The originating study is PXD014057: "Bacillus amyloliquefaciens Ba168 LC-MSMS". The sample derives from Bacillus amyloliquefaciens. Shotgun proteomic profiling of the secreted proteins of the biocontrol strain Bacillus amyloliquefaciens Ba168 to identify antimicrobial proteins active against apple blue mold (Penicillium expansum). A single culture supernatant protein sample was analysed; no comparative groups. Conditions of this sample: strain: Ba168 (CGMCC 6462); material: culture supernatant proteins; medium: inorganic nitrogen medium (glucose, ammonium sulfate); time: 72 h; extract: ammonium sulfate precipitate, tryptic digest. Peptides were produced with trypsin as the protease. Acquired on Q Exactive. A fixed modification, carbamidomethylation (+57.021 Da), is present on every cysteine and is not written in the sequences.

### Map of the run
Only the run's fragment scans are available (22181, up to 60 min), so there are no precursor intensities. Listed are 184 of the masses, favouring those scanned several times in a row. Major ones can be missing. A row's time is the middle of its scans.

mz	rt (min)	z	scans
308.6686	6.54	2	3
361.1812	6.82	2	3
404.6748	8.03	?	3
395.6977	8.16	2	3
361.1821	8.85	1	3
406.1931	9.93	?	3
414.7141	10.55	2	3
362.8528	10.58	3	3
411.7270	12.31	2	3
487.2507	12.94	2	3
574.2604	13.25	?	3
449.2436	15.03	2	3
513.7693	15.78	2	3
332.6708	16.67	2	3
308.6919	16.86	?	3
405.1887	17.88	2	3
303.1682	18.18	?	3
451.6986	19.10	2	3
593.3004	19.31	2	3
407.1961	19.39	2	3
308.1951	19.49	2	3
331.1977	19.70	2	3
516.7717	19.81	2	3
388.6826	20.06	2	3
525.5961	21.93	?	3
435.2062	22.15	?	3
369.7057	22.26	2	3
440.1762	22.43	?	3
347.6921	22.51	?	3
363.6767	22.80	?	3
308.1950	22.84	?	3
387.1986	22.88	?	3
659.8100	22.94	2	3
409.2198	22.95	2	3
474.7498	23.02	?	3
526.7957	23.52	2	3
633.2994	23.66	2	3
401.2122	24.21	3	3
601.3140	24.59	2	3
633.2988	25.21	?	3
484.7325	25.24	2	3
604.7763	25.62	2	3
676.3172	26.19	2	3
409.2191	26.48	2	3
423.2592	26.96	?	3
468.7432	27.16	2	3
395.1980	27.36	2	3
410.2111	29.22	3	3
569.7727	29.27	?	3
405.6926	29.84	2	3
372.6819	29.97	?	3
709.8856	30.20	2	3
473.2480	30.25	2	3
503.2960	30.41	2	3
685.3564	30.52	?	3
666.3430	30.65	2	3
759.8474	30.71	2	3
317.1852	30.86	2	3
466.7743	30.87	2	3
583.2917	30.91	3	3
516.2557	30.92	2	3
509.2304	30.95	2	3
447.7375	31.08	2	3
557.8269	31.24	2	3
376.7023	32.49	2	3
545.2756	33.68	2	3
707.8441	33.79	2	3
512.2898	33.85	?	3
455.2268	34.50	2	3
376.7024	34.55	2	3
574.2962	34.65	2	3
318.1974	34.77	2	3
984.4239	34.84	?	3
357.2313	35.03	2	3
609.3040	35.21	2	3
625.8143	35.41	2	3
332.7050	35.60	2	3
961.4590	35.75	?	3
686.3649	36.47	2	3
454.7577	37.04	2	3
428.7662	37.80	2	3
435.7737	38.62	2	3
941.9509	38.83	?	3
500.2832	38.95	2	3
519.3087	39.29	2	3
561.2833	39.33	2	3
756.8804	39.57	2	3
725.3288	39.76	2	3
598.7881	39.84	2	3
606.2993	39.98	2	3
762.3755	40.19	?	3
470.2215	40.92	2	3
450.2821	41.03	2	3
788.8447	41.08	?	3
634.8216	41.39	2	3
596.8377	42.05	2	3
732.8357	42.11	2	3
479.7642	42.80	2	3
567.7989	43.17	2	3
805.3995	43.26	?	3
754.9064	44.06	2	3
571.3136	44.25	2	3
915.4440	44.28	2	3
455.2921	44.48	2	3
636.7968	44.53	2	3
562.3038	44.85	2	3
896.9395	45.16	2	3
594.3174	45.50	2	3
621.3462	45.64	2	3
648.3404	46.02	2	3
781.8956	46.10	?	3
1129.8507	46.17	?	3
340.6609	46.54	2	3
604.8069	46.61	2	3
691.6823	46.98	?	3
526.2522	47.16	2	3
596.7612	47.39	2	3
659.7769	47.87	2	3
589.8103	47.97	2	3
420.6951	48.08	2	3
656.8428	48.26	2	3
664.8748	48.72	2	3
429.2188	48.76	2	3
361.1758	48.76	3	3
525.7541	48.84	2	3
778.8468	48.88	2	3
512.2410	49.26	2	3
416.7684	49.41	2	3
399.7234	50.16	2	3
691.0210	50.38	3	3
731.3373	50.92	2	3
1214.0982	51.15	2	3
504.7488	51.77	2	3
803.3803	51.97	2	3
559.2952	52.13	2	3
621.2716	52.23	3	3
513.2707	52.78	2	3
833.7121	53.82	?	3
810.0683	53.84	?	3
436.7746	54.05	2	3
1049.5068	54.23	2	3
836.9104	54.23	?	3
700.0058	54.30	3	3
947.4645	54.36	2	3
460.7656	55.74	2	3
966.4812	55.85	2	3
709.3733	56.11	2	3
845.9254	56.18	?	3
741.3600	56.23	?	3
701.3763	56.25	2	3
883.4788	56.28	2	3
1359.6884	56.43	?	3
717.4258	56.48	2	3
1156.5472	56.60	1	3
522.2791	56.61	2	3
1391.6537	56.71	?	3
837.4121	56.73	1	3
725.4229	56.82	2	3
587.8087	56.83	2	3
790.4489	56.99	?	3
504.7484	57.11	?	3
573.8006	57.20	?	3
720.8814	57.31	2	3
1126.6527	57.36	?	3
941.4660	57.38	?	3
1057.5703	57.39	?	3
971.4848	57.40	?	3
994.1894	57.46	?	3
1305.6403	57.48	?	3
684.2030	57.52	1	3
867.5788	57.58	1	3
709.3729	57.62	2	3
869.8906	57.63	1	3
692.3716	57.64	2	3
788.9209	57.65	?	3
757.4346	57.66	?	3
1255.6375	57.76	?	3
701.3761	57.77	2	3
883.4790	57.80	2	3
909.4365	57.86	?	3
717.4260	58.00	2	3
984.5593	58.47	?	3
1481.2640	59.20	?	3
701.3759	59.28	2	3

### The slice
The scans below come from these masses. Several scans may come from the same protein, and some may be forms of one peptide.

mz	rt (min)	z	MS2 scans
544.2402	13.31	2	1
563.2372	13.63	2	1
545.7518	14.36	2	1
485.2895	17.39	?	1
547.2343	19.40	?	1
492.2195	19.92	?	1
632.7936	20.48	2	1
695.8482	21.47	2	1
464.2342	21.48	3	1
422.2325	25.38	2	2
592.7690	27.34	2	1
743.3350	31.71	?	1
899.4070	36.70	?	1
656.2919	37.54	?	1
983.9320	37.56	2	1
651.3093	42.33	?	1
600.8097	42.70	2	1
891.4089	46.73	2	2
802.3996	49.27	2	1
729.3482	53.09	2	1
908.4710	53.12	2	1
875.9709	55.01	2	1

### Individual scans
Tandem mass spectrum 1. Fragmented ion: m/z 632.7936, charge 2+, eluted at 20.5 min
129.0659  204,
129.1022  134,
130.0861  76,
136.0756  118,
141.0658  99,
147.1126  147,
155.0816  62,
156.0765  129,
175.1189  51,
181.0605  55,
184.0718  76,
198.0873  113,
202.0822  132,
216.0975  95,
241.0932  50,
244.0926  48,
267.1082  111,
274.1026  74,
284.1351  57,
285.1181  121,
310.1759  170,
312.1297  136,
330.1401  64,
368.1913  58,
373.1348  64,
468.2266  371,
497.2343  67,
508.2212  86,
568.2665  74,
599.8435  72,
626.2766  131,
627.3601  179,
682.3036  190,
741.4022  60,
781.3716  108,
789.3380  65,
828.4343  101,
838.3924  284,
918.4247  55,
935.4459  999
Interpretation: AGSNPGVNEEYK, probability 0.99
Protein: Cytokinin riboside 5'-monophosphate phosphoribohydrolase (PV946_05410, A0AAP3YDG6)
Ions assigned: 935.4459 [y8] | 468.2266 [y8++] | 838.3924 [y7] | 129.0659 [b2] | 682.3036 [y5] | 310.1759 [y2] | 147.1126 [y1] | 312.1297 [b4-H2O] | 129.1022 [y1-H2O] | 202.0822 [internal SN] | 626.2766 [internal PGVNEE] | 136.0756 [imm(Y)] | 198.0873 [b3-H2O] | 781.3716 [y6] | 216.0975 [b3] | 130.0861 [y1-NH3] | 184.0718 [internal SN-H2O] | 568.2665 [y4] | 497.2343 [internal PGVNE] | 373.1348 [internal NEE] | 330.1401 [b4] | 155.0816 [internal PG] | 368.1913 [internal NPGV] | 918.4247 [y8-NH3] | 244.0926 [internal NE]

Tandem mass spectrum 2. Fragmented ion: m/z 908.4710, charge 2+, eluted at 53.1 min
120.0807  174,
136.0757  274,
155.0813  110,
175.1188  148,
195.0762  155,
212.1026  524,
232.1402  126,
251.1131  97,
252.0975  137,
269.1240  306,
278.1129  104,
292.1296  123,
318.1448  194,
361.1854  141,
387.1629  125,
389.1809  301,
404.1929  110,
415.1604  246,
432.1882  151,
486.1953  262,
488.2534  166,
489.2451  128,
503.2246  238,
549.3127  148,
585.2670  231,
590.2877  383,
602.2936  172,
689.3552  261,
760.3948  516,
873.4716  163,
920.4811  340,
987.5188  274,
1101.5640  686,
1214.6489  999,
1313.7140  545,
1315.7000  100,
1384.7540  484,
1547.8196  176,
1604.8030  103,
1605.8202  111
Interpretation: NPGYAVLNNIAVTQEGR, probability 0.99
Protein: Heme-degrading oxygenase HmoB (hmoB, A0AAP3YEU2)
Ions assigned: 1214.6489 [y11] | 1101.5640 [y10] | 1313.7140 [y12] | 212.1026 [b2] | 760.3948 [y7] | 1384.7540 [y13] | 590.2877 [y5] | 269.1240 [b3] | 389.1809 [internal PGYA] | 987.5188 [y9] | 136.0757 [imm(Y)] | 486.1953 [b5-NH3] | 689.3552 [y6] | 415.1604 [b4-NH3] | 503.2246 [b5] | 585.2670 [b6-NH3] | 318.1448 [internal PGY] | 1547.8196 [y14] | 602.2936 [b6] | 488.2534 [internal PGYAV] | 873.4716 [y8] | 195.0762 [b2-NH3] | 432.1882 [b4] | 175.1188 [y1] | 361.1854 [y3] | 252.0975 [b3-NH3] | 489.2451 [y4] | 232.1402 [y2] | 292.1296 [internal GYA] | 155.0813 [internal PG] | 404.1929 [a4] | 251.1131 [b3-H2O]

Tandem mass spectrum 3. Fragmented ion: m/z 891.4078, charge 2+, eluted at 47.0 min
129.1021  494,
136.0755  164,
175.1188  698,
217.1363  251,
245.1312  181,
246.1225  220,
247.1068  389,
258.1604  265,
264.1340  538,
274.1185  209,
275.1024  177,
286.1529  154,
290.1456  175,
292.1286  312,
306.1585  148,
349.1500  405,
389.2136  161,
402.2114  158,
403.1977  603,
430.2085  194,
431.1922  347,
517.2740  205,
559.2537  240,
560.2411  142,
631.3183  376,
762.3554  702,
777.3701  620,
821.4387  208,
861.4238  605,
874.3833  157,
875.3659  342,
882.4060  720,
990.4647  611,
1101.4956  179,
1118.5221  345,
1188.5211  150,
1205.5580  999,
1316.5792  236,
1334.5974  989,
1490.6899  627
Interpretation: QYGVESQEVMNQVDR, probability 0.99
Protein: ESAT-6-like protein (BKP66_09890, A0AAP7TBY3)
Ions assigned: 1205.5580 [y10] | 1334.5974 [y11] | 882.4060 [prec-H2O++] | 762.3554 [y6] | 175.1188 [y1] | 1490.6899 [y13] | 990.4647 [y8] | 861.4238 [y7] | 264.1340 [a2] | 349.1500 [b3] | 631.3183 [y5] | 431.1922 [b4-NH3] | 1118.5221 [y9] | 292.1286 [b2] | 559.2537 [b5-H2O] | 1316.5792 [y11-H2O] | 274.1185 [b2-H2O] | 517.2740 [y4] | 430.2085 [b4-H2O] | 1101.4956 [y9-NH3] | 275.1024 [b2-NH3] | 290.1456 [y2] | 136.0755 [imm(Y)] | 389.2136 [y3] | 1188.5211 [y10-NH3]

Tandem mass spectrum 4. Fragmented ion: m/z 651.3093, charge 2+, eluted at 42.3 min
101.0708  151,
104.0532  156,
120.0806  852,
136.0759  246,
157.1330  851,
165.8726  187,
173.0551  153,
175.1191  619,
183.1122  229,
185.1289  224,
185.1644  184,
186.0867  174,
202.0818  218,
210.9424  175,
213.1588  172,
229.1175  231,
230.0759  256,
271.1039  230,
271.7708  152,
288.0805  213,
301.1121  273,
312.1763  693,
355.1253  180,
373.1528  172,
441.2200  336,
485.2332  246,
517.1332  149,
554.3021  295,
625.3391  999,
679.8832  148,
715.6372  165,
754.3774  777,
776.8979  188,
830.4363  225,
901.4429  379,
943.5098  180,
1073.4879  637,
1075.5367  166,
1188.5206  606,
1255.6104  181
Interpretation: LDGDFEAIEHR, probability 0.99
Protein: DinB family protein (PV946_11070, A0AAP4DIF5)
Ions assigned: 625.3391 [y5] | 120.0806 [imm(F)] | 157.1330 [internal AI-CO] | 754.3774 [y6] | 312.1763 [y2] | 1073.4879 [y9] | 175.1191 [y1] | 1188.5206 [y10] | 901.4429 [y7] | 441.2200 [y3] | 554.3021 [y4] | 229.1175 [b2] | 185.1289 [internal AI] | 288.0805 [internal DGD] | 173.0551 [internal DG]

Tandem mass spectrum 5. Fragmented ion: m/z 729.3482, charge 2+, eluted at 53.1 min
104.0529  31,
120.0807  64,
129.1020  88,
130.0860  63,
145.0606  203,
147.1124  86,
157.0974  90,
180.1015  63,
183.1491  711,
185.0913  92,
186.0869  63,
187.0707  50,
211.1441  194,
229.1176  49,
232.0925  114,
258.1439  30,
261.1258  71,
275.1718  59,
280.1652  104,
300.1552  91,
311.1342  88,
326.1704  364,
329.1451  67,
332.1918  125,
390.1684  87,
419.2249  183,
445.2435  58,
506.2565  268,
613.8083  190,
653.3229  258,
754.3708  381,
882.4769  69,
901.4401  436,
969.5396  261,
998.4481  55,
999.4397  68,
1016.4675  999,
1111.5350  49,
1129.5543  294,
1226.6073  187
Interpretation: SGSPIDFTFSSGQK, probability 0.99
Protein: Intracellular proteinase inhibitor BsuPI domain-containing protein (PV946_11010, A0AAP3YEK3)
Ions assigned: 1016.4675 [y9] | 183.1491 [internal PI-CO] | 901.4401 [y8] | 754.3708 [y7] | 326.1704 [internal PID] | 1129.5543 [y10] | 506.2565 [y5] | 653.3229 [y6] | 145.0606 [b2] | 211.1441 [internal PI] | 613.8083 [y11++] | 1226.6073 [y11] | 419.2249 [y4] | 332.1918 [y3] | 232.0925 [b3] | 185.0913 [internal SP] | 157.0974 [internal SP-CO] | 129.1020 [y1-H2O] | 311.1342 [b4-H2O] | 147.1124 [y1] | 999.4397 [y9-NH3] | 329.1451 [b4] | 120.0807 [imm(F)] | 130.0860 [y1-NH3] | 186.0869 [internal GQ] | 275.1718 [y2] | 998.4481 [y9-H2O] | 1111.5350 [y10-H2O] | 229.1176 [internal ID] | 258.1439 [y2-NH3]

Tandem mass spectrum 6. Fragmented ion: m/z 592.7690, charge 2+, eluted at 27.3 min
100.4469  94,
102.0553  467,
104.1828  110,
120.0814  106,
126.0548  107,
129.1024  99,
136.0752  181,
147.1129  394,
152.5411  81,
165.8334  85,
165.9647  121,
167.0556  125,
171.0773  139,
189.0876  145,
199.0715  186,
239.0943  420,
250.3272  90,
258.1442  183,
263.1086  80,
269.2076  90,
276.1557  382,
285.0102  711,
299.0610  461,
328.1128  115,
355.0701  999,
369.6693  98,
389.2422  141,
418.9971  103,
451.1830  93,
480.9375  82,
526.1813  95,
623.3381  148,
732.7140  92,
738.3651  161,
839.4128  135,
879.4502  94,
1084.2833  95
Interpretation: ESETDAYIEK, probability 0.99
Protein: asparagine synthase (glutamine-hydrolyzing) (BKP66_10620, A0AAP7N696)
Ions assigned: 102.0553 [a1] | 147.1129 [y1] | 276.1557 [y2] | 199.0715 [b2-H2O] | 258.1442 [y2-H2O] | 136.0752 [imm(Y)] | 738.3651 [y6] | 623.3381 [y5] | 189.0876 [a2] | 389.2422 [y3] | 839.4128 [y7] | 328.1128 [b3-H2O] | 129.1024 [y1-H2O] | 451.1830 [internal TDAY]

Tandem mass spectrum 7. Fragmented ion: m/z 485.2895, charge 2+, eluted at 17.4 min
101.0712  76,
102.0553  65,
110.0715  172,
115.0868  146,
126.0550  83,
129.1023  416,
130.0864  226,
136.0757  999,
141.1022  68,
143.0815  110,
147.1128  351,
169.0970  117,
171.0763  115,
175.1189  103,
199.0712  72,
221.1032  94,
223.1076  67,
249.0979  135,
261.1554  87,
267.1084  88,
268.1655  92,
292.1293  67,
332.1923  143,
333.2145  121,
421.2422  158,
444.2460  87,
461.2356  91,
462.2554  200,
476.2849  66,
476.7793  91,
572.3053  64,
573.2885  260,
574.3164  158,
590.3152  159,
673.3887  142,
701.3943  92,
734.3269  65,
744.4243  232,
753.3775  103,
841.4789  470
Interpretation: KPAVLEAGGK, probability 0.99
Protein: UPF0738 protein PV946_10760 (PV946_10760, A0AAP4DIC6)
Ions assigned: 841.4789 [y9] | 129.1023 [y1-H2O] | 147.1128 [y1] | 744.4243 [y8] | 130.0864 [y1-NH3] | 421.2422 [y9++] | 574.3164 [y6] | 332.1923 [y4] | 673.3887 [y7] | 268.1655 [internal PAV] | 476.7793 [prec-NH3++] | 461.2356 [y5] | 261.1554 [y3] | 476.2849 [prec-H2O++] | 102.0553 [imm(E)]
Further peaks fit a co-eluting peptide: ESYQESVK/2 at m/z 485.23, with 333.2145 [y3] | 462.2554 [y4] | 590.3152 [y5] | 753.3775 [y6]

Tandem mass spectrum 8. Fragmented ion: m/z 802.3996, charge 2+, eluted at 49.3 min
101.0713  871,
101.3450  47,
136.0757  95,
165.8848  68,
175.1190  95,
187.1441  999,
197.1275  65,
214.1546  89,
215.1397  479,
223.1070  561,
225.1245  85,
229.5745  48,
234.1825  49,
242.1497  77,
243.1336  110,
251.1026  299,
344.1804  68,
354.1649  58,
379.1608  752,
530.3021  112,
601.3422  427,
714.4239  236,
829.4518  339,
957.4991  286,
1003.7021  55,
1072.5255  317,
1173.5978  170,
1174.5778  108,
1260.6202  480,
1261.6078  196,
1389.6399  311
Interpretation: TLESTDQDIANQIR, probability 0.99
Protein: ESAT-6-like protein (BKP66_09890, A0AAP7TBY3)
Ions assigned: 187.1441 [a2] | 101.0713 [imm(Q)] | 1260.6202 [y11] | 215.1397 [b2] | 601.3422 [y5] | 829.4518 [y7] | 1072.5255 [y9] | 1389.6399 [y12] | 957.4991 [y8] | 714.4239 [y6] | 1173.5978 [y10] | 530.3021 [y4] | 243.1336 [internal LE] | 175.1190 [y1] | 214.1546 [internal QI-CO] | 225.1245 [internal LE-H2O] | 242.1497 [internal QI] | 344.1804 [b3] | 197.1275 [b2-H2O]

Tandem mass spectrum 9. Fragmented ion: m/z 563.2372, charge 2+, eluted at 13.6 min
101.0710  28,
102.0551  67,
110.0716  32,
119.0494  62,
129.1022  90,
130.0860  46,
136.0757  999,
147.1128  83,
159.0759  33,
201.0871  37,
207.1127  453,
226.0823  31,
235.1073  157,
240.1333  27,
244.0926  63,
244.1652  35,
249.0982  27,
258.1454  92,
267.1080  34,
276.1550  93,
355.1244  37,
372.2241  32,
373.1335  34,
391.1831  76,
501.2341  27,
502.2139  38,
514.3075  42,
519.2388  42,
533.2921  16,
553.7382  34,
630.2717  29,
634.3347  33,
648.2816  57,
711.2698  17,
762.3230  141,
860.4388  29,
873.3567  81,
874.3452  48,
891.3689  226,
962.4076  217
Interpretation: YAENEQDEK, probability 0.99
Protein: Sporulation protein (BKP66_16960, A0AAP7N4T7)
Ions assigned: 136.0757 [imm(Y)] | 207.1127 [a2] | 891.3689 [y7] | 962.4076 [y8] | 235.1073 [b2] | 762.3230 [y6] | 276.1550 [y2] | 258.1454 [y2-H2O] | 129.1022 [y1-H2O] | 147.1128 [y1] | 873.3567 [y7-H2O] | 391.1831 [y3] | 102.0551 [imm(E)] | 244.0926 [internal EN] | 648.2816 [y5] | 874.3452 [y7-NH3] | 130.0860 [y1-NH3] | 519.2388 [y4] | 502.2139 [y4-NH3] | 201.0871 [internal AE] | 355.1244 [internal ENE-H2O] | 373.1335 [internal ENE] | 226.0823 [internal EN-H2O] | 630.2717 [y5-H2O] | 101.0710 [imm(Q)] | 501.2341 [y4-H2O]

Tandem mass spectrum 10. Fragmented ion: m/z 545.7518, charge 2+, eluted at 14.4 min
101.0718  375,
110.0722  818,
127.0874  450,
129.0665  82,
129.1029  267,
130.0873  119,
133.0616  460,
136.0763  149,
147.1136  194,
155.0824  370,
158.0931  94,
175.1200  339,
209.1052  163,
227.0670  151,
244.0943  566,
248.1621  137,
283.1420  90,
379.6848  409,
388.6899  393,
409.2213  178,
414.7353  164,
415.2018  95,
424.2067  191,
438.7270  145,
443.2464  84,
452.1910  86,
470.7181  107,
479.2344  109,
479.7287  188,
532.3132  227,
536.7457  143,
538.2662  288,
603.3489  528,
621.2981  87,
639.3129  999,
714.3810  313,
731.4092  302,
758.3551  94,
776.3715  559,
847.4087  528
Interpretation: DQAHTEAYR, probability 0.99
Protein: DUF5082 domain-containing protein (BKP66_07740, A0AAP7N9S7)
Ions assigned: 639.3129 [y5] | 110.0722 [imm(H)] | 244.0943 [b2] | 776.3715 [y6] | 847.4087 [y7] | 379.6848 [y6-H2O++] | 388.6899 [y6++] | 101.0718 [imm(Q)] | 175.1200 [y1] | 538.2662 [y4] | 424.2067 [y7++] | 479.7287 [y8-NH3++] | 409.2213 [y3] | 209.1052 [internal AH] | 227.0670 [b2-NH3] | 136.0763 [imm(Y)] | 536.7457 [prec-H2O++] | 479.2344 [y8-H2O++] | 415.2018 [y7-H2O++] | 758.3551 [y6-H2O] | 158.0931 [y1-NH3] | 621.2981 [y5-H2O] | 452.1910 [b4]

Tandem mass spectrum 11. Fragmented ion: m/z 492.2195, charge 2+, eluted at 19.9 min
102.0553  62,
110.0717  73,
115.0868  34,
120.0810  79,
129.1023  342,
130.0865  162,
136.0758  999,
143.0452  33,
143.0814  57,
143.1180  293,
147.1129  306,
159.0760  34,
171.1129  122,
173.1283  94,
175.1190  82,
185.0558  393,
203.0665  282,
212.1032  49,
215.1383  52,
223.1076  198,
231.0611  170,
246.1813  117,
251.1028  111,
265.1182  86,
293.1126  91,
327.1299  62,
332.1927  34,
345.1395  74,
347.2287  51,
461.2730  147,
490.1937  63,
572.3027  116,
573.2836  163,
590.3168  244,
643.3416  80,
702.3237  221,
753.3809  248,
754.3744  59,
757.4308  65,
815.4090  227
Interpretation: DDYENTVK, probability 0.99
Protein: M42 family metallopeptidase (PV946_03935, A0A9Q3LDG7)
Ions assigned: 136.0758 [imm(Y)] | 129.1023 [y1-H2O] | 147.1129 [y1] | 203.0665 [a2] | 753.3809 [y6] | 590.3168 [y5] | 231.0611 [b2] | 573.2836 [y5-NH3] | 130.0865 [y1-NH3] | 461.2730 [y4] | 246.1813 [y2] | 572.3027 [y5-H2O] | 293.1126 [internal YE] | 265.1182 [internal YE-CO] | 345.1395 [internal ENT] | 102.0553 [imm(E)] | 327.1299 [internal ENT-H2O] | 347.2287 [y3]

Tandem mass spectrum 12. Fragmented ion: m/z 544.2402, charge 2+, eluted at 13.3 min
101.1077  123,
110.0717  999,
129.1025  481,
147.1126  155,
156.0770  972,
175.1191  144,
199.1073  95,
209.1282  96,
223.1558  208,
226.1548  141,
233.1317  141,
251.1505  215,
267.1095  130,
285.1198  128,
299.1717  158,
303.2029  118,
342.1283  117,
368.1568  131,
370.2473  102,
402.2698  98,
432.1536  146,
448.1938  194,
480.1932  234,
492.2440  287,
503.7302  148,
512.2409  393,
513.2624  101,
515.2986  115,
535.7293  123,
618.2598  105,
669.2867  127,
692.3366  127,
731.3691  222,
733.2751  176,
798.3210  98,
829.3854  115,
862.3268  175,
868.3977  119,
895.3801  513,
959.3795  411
Interpretation: none found

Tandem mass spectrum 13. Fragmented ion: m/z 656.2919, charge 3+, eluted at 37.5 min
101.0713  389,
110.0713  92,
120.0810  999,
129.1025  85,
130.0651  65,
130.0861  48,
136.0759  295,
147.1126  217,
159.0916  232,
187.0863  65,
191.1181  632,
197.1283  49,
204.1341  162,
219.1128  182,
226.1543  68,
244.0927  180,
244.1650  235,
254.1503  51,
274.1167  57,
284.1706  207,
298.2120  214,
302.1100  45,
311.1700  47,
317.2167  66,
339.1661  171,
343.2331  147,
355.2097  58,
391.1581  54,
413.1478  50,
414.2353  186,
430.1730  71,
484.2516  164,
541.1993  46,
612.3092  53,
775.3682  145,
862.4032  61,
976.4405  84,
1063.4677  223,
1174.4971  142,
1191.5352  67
Interpretation: AFQDWQQSNSYQEAHK, probability 0.99
Protein: Heme-degrading oxygenase HmoB (hmoB, A0AAP3YEU2)
Ions assigned: 120.0810 [imm(F)] | 191.1181 [a2] | 101.0713 [imm(Q)] | 136.0759 [imm(Y)] | 159.0916 [imm(W)] | 1063.4677 [y9] | 147.1126 [y1] | 284.1706 [y2] | 219.1128 [b2] | 244.0927 [internal QD] | 484.2516 [y4] | 775.3682 [y6] | 1174.4971 [b10-H2O] | 110.0713 [imm(H)] | 129.1025 [y1-H2O] | 976.4405 [y8] | 430.1730 [internal QDW] | 1191.5352 [y10] | 862.4032 [y7] | 355.2097 [y3] | 274.1167 [internal DW-CO] | 391.1581 [internal FQD] | 612.3092 [y5] | 130.0861 [y1-NH3] | 302.1100 [internal DW]

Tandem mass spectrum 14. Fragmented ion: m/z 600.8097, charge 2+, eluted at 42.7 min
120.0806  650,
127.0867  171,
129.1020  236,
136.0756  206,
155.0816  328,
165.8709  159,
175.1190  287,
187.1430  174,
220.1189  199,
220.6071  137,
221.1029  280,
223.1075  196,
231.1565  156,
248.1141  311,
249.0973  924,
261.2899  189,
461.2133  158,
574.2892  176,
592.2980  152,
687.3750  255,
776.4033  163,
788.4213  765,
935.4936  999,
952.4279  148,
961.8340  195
Interpretation: QHFTLLGNDR, probability 0.99
Protein: TetR/AcrR family transcriptional regulator (PV946_03800, A0AAP3YD86)
Ions assigned: 935.4936 [y8] | 249.0973 [b2-NH3] | 788.4213 [y7] | 120.0806 [imm(F)] | 248.1141 [b2-H2O] | 175.1190 [y1] | 687.3750 [y6] | 574.2892 [y5] | 461.2133 [y4] | 592.2980 [prec-NH3++]

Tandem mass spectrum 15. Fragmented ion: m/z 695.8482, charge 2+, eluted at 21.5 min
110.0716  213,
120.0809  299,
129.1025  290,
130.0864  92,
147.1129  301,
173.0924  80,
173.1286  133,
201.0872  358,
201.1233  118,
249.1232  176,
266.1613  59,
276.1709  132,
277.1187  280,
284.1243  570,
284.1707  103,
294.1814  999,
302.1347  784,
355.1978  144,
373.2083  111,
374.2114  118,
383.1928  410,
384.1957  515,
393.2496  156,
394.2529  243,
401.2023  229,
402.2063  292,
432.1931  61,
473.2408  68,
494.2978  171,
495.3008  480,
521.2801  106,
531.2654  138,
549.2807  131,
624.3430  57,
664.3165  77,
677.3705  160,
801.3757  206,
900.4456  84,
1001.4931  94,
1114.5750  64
Interpretation: FELTVHDQHHK, probability 0.99
Protein: Intracellular proteinase inhibitor BsuPI domain-containing protein (PV946_11010, A0AAP3YEK3)
Ions assigned: 147.1129 [y1] | 120.0809 [imm(F)] | 129.1025 [y1-H2O] | 277.1187 [b2] | 110.0716 [imm(H)] | 801.3757 [y6] | 249.1232 [a2] | 284.1707 [y2] | 1001.4931 [y8] | 130.0864 [y1-NH3] | 900.4456 [y7] | 664.3165 [y5] | 473.2408 [b4-H2O] | 1114.5750 [y9] | 266.1613 [y2-H2O]

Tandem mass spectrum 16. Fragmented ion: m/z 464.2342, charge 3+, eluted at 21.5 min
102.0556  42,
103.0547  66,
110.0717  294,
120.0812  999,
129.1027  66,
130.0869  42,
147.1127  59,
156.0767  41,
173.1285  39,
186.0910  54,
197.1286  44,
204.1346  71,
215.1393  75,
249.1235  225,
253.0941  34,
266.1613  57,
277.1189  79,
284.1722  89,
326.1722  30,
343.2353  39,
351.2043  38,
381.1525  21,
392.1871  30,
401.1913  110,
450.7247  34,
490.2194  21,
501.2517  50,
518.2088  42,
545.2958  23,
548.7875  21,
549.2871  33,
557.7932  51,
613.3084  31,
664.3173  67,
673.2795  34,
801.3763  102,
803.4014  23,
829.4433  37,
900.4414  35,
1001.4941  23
The same neutral mass as scan 15, at another charge and at about the same time. Shared peaks include that scan's b2, y1, y2, y5, y6, y7 and y8.
Interpretation: FELTVHDQHHK, probability 0.99
Protein: Intracellular proteinase inhibitor BsuPI domain-containing protein (PV946_11010, A0AAP3YEK3)
Ions assigned: 120.0812 [imm(F)] | 110.0717 [imm(H)] | 249.1235 [a2] | 401.1913 [y6++] | 801.3763 [y6] | 284.1722 [y2] | 277.1189 [b2] | 215.1393 [internal LT] | 664.3173 [y5] | 129.1027 [y1-H2O] | 147.1127 [y1] | 266.1613 [y2-H2O] | 557.7932 [y9++] | 501.2517 [y8++] | 197.1286 [internal LT-H2O] | 102.0556 [imm(E)] | 130.0869 [y1-NH3] | 518.2088 [internal HDQH] | 900.4414 [y7] | 253.0941 [internal HD] | 450.7247 [y7++] | 549.2871 [y4] | 613.3084 [y10-H2O++] | 392.1871 [y6-H2O++] | 1001.4941 [y8] | 548.7875 [y9-H2O++] | 381.1525 [internal HDQ]

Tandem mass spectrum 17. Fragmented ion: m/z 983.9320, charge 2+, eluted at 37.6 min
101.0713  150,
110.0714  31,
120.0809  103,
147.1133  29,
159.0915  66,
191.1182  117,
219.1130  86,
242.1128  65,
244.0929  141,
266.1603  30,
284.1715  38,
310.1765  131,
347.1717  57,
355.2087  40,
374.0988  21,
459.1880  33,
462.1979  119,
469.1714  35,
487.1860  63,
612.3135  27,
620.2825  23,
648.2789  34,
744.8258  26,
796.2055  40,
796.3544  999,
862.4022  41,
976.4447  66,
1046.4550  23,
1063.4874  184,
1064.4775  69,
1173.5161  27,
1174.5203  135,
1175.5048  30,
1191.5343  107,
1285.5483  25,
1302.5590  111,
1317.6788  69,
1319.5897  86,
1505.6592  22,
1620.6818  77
Same neutral mass as scan 13, at another charge and at about the same time. The peaks in common include that scan's y1, y2, y3, y5, y7, y8, y9 and y10.
Interpretation: AFQDWQQSNSYQEAHK, probability 0.90
Protein: Heme-degrading oxygenase HmoB (hmoB, A0AAP3YEU2)
Ions assigned: 1063.4874 [y9] | 101.0713 [imm(Q)] | 244.0929 [internal QD] | 1174.5203 [y10-NH3] | 462.1979 [b4] | 191.1182 [a2] | 1302.5590 [y11-NH3] | 1191.5343 [y10] | 120.0809 [imm(F)] | 219.1130 [b2] | 1319.5897 [y11] | 1620.6818 [y13] | 159.0915 [imm(W)] | 976.4447 [y8] | 347.1717 [b3] | 862.4022 [y7] | 355.2087 [y3] | 284.1715 [y2] | 648.2789 [b5] | 110.0714 [imm(H)] | 266.1603 [y2-H2O] | 147.1133 [y1] | 1173.5161 [y10-H2O] | 612.3135 [y5] | 744.8258 [y12-NH3++] | 620.2825 [a5] | 1046.4550 [y9-NH3] | 1505.6592 [y12]

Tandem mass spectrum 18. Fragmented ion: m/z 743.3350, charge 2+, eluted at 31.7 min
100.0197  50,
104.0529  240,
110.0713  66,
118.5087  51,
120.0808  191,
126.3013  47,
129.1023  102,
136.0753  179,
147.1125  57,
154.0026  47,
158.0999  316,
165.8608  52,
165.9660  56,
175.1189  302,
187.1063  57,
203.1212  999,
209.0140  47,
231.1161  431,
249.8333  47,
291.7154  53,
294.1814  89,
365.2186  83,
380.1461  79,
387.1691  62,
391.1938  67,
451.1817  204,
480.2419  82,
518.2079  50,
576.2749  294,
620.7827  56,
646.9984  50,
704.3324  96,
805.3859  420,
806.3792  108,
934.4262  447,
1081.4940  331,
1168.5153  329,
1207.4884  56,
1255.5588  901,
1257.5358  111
Interpretation: MVSSFETQGQTDR, probability 0.99
Protein: Anti-sigma factor (PV946_11715, A0AAP3YEU1)
Ions assigned: 203.1212 [a2] | 1255.5588 [y11] | 934.4262 [y8] | 231.1161 [b2] | 805.3859 [y7] | 1081.4940 [y9] | 1168.5153 [y10] | 175.1189 [y1] | 576.2749 [y5] | 104.0529 [imm(M)] | 451.1817 [internal SSFE] | 120.0808 [imm(F)] | 704.3324 [y6] | 391.1938 [y3] | 387.1691 [b4-H2O] | 187.1063 [internal VS]

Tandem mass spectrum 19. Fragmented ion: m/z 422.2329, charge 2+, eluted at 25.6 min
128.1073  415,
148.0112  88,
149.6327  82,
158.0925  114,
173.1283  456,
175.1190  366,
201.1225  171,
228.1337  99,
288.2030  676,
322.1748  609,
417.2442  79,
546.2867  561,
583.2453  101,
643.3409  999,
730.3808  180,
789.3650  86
Interpretation: VTPEELR, probability 0.99
Protein: ESAT-6-like protein (BKP66_09890, A0AAP7TBY3)
Ions assigned: 643.3409 [y5] | 288.2030 [y2] | 322.1748 [y5++] | 546.2867 [y4] | 173.1283 [a2] | 175.1190 [y1] | 201.1225 [b2] | 158.0925 [y1-NH3] | 417.2442 [y3]

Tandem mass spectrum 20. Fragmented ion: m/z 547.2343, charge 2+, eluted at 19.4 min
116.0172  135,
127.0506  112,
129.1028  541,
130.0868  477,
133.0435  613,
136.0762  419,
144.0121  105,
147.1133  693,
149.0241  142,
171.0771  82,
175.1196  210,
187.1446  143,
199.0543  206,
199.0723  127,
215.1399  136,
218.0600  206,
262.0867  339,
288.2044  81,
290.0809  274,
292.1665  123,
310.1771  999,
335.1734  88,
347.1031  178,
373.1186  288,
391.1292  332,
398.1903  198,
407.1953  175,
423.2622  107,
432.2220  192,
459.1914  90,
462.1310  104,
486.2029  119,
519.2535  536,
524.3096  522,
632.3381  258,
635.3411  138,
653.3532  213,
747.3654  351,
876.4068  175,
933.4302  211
Interpretation: CGEDLSGAER, probability 0.99
Protein: UPF0738 protein PV946_10760 (PV946_10760, A0AAP4DIC6)
Ions assigned: 133.0435 [a1] | 519.2535 [y5] | 747.3654 [y7] | 632.3381 [y6] | 933.4302 [y9] | 175.1196 [y1] | 218.0600 [b2] | 432.2220 [y4] | 347.1031 [b3] | 876.4068 [y8] | 462.1310 [b4]

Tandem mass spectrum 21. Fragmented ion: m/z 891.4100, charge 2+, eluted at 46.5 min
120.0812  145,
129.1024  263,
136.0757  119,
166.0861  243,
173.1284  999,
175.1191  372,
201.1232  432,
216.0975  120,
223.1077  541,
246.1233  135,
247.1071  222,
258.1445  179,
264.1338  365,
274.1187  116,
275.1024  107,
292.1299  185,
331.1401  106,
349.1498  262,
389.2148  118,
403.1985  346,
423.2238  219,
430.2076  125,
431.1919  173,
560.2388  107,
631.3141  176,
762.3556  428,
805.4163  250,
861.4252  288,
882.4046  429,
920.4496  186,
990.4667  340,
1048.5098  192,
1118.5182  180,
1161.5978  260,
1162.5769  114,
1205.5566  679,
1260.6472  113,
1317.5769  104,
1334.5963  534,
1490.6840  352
The same precursor as scan 3. The peaks in common include scan 3's y5, y6, y7, y8, y9, y10, y11 and y13.
Interpretation: QYGVESQEVMNQVDR, probability 0.99
Protein: ESAT-6-like protein (BKP66_09890, A0AAP7TBY3)
Ions assigned: 1205.5566 [y10] | 1334.5963 [y11] | 882.4046 [prec-H2O++] | 762.3556 [y6] | 175.1191 [y1] | 264.1338 [a2] | 1490.6840 [y13] | 990.4667 [y8] | 861.4252 [y7] | 349.1498 [b3] | 292.1299 [b2] | 1118.5182 [y9] | 631.3141 [y5] | 431.1919 [b4-NH3] | 430.2076 [b4-H2O] | 216.0975 [internal SQ] | 136.0757 [imm(Y)] | 389.2148 [y3] | 274.1187 [b2-H2O] | 560.2388 [b5-NH3] | 275.1024 [b2-NH3] | 331.1401 [b3-H2O] | 1317.5769 [y11-NH3]

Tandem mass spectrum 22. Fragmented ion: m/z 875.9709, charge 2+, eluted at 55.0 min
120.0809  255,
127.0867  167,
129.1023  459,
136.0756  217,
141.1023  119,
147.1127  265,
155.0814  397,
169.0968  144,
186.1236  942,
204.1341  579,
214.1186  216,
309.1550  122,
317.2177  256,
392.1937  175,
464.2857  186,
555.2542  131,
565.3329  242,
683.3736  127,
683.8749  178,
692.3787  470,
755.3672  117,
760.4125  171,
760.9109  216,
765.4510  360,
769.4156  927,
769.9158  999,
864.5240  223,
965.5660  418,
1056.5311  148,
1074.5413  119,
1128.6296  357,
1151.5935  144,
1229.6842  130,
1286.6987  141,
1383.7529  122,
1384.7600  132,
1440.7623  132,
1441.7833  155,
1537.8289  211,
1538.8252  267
Interpretation: NVPGPGTYTVTVTFLGK, probability 0.99
Protein: Intracellular proteinase inhibitor BsuPI domain-containing protein (PV946_11010, A0AAP3YEK3)
Ions assigned: 769.9158 [y15++ M+1] | 186.1236 [a2] | 769.4156 [y15++] | 204.1341 [y2] | 692.3787 [y13++] | 129.1023 [y1-H2O] | 965.5660 [y9] | 155.0814 [internal PG] | 765.4510 [y7] | 1128.6296 [y10] | 1538.8252 [y15 M+1] | 147.1127 [y1] | 317.2177 [y3] | 120.0809 [imm(F)] | 565.3329 [y5] | 864.5240 [y8] | 136.0756 [imm(Y)] | 214.1186 [b2] | 760.9109 [y15-H2O++ M+1] | 1537.8289 [y15] | 464.2857 [y4] | 683.8749 [y13-H2O++ M+1] | 760.4125 [y15-H2O++] | 127.0867 [internal PG-CO] | 1286.6987 [y12] | 1440.7623 [y14] | 1384.7600 [y13 M+1] | 1229.6842 [y11] | 683.3736 [y13-H2O++] | 1383.7529 [y13] | 309.1550 [internal PGPG]

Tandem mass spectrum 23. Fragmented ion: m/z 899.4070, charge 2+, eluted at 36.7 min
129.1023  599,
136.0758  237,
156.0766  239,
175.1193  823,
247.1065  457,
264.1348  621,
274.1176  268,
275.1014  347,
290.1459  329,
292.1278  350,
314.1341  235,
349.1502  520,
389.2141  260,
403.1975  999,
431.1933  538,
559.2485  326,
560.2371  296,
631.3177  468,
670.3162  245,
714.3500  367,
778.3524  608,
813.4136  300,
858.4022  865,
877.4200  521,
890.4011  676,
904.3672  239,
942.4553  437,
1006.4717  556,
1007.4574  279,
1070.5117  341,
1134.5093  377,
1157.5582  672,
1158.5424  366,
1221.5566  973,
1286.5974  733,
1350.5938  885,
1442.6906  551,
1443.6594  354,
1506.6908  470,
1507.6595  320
Compared with scan 21, the neutral mass is about 15.99 Da heavier. The peaks in common include scan 21's b2, b3, y1, y3 and y5. Shifted by that mass: scan 21's y6 to 778.3524, y7 to 877.4200, y8 to 1006.4717, y9 to 1134.5093, y10 to 1221.5566.
Interpretation: QYGVESQEVM(ox)NQVDR, probability 0.99
Protein: ESAT-6-like protein (BKP66_09890, A0AAP7TBY3)
Ions assigned: 1221.5566 [y10] | 1350.5938 [y11] | 175.1193 [y1] | 1286.5974 [y11-CH4SO] | 890.4011 [prec-H2O++] | 1157.5582 [y10-CH4SO] | 264.1348 [a2] | 778.3524 [y6] | 1006.4717 [y8] | 1442.6906 [y13-CH4SO] | 431.1933 [b4-NH3] | 877.4200 [y7] | 349.1502 [b3] | 1506.6908 [y13] | 631.3177 [y5] | 1134.5093 [y9] | 714.3500 [y6-CH4SO] | 292.1278 [b2] | 275.1014 [b2-NH3] | 290.1459 [y2] | 559.2485 [b5-H2O] | 560.2371 [b5-NH3] | 274.1176 [b2-H2O] | 389.2141 [y3] | 904.3672 [b8-NH3] | 136.0758 [imm(Y)]

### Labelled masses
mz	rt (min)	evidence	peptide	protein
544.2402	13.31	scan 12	unassigned	-
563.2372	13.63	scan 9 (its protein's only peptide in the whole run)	YAENEQDEK	Sporulation protein (A0AAP7N4T7) (rests on one peptide)
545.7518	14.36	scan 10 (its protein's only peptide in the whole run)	DQAHTEAYR	DUF5082 domain-containing protein (A0AAP7N9S7) (rests on one peptide)
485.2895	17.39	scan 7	KPAVLEAGGK	UPF0738 protein PV946_10760 (A0AAP4DIC6)
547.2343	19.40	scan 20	CGEDLSGAER	UPF0738 protein PV946_10760 (A0AAP4DIC6)
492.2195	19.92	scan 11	DDYENTVK	M42 family metallopeptidase (A0A9Q3LDG7)
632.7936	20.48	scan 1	AGSNPGVNEEYK	Cytokinin riboside 5'-monophosphate phosphoribohydrolase (A0AAP3YDG6)
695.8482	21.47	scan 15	FELTVHDQHHK	Intracellular proteinase inhibitor BsuPI domain-containing protein (A0AAP3YEK3)
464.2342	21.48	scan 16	FELTVHDQHHK	Intracellular proteinase inhibitor BsuPI domain-containing protein (A0AAP3YEK3)
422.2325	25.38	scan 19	VTPEELR	ESAT-6-like protein (A0AAP7TBY3)
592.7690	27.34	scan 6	ESETDAYIEK	asparagine synthase (glutamine-hydrolyzing) (A0AAP7N696)
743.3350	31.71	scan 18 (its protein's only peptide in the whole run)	MVSSFETQGQTDR	Anti-sigma factor (A0AAP3YEU1) (rests on one peptide)
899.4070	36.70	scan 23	QYGVESQEVM(ox)NQVDR	ESAT-6-like protein (A0AAP7TBY3)
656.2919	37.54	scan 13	AFQDWQQSNSYQEAHK	hmoB
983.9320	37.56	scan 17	AFQDWQQSNSYQEAHK	hmoB
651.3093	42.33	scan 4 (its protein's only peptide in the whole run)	LDGDFEAIEHR	DinB family protein (A0AAP4DIF5) (rests on one peptide)
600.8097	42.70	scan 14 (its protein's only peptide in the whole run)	QHFTLLGNDR	TetR/AcrR family transcriptional regulator (A0AAP3YD86) (rests on one peptide)
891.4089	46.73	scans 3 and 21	QYGVESQEVMNQVDR	ESAT-6-like protein (A0AAP7TBY3)
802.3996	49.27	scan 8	TLESTDQDIANQIR	ESAT-6-like protein (A0AAP7TBY3)
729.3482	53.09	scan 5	SGSPIDFTFSSGQK	Intracellular proteinase inhibitor BsuPI domain-containing protein (A0AAP3YEK3)
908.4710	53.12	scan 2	NPGYAVLNNIAVTQEGR	hmoB
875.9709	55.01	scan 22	NVPGPGTYTVTVTFLGK	Intracellular proteinase inhibitor BsuPI domain-containing protein (A0AAP3YEK3)

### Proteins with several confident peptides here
- Scans 2, 13 and 17: 2 peptides of Heme-degrading oxygenase HmoB (hmoB, A0AAP3YEU2). These scans cover residues 63-79 and 124-139 of its 166 residues.
- Scans 3, 8, 19, 21 and 23: 3 peptides of ESAT-6-like protein (BKP66_09890, A0AAP7TBY3). These scans cover residues 7-13, 18-32 and 83-96 of its 97 residues.
- Scans 5, 15, 16 and 22: 3 peptides of Intracellular proteinase inhibitor BsuPI domain-containing protein (PV946_11010, A0AAP3YEK3). These scans cover residues 62-86 and 120-136 of its 153 residues.
- Scans 7 and 20: 2 peptides of UPF0738 protein PV946_10760 (PV946_10760, A0AAP4DIC6). These scans cover residues 21-30 and 76-85 of its 121 residues.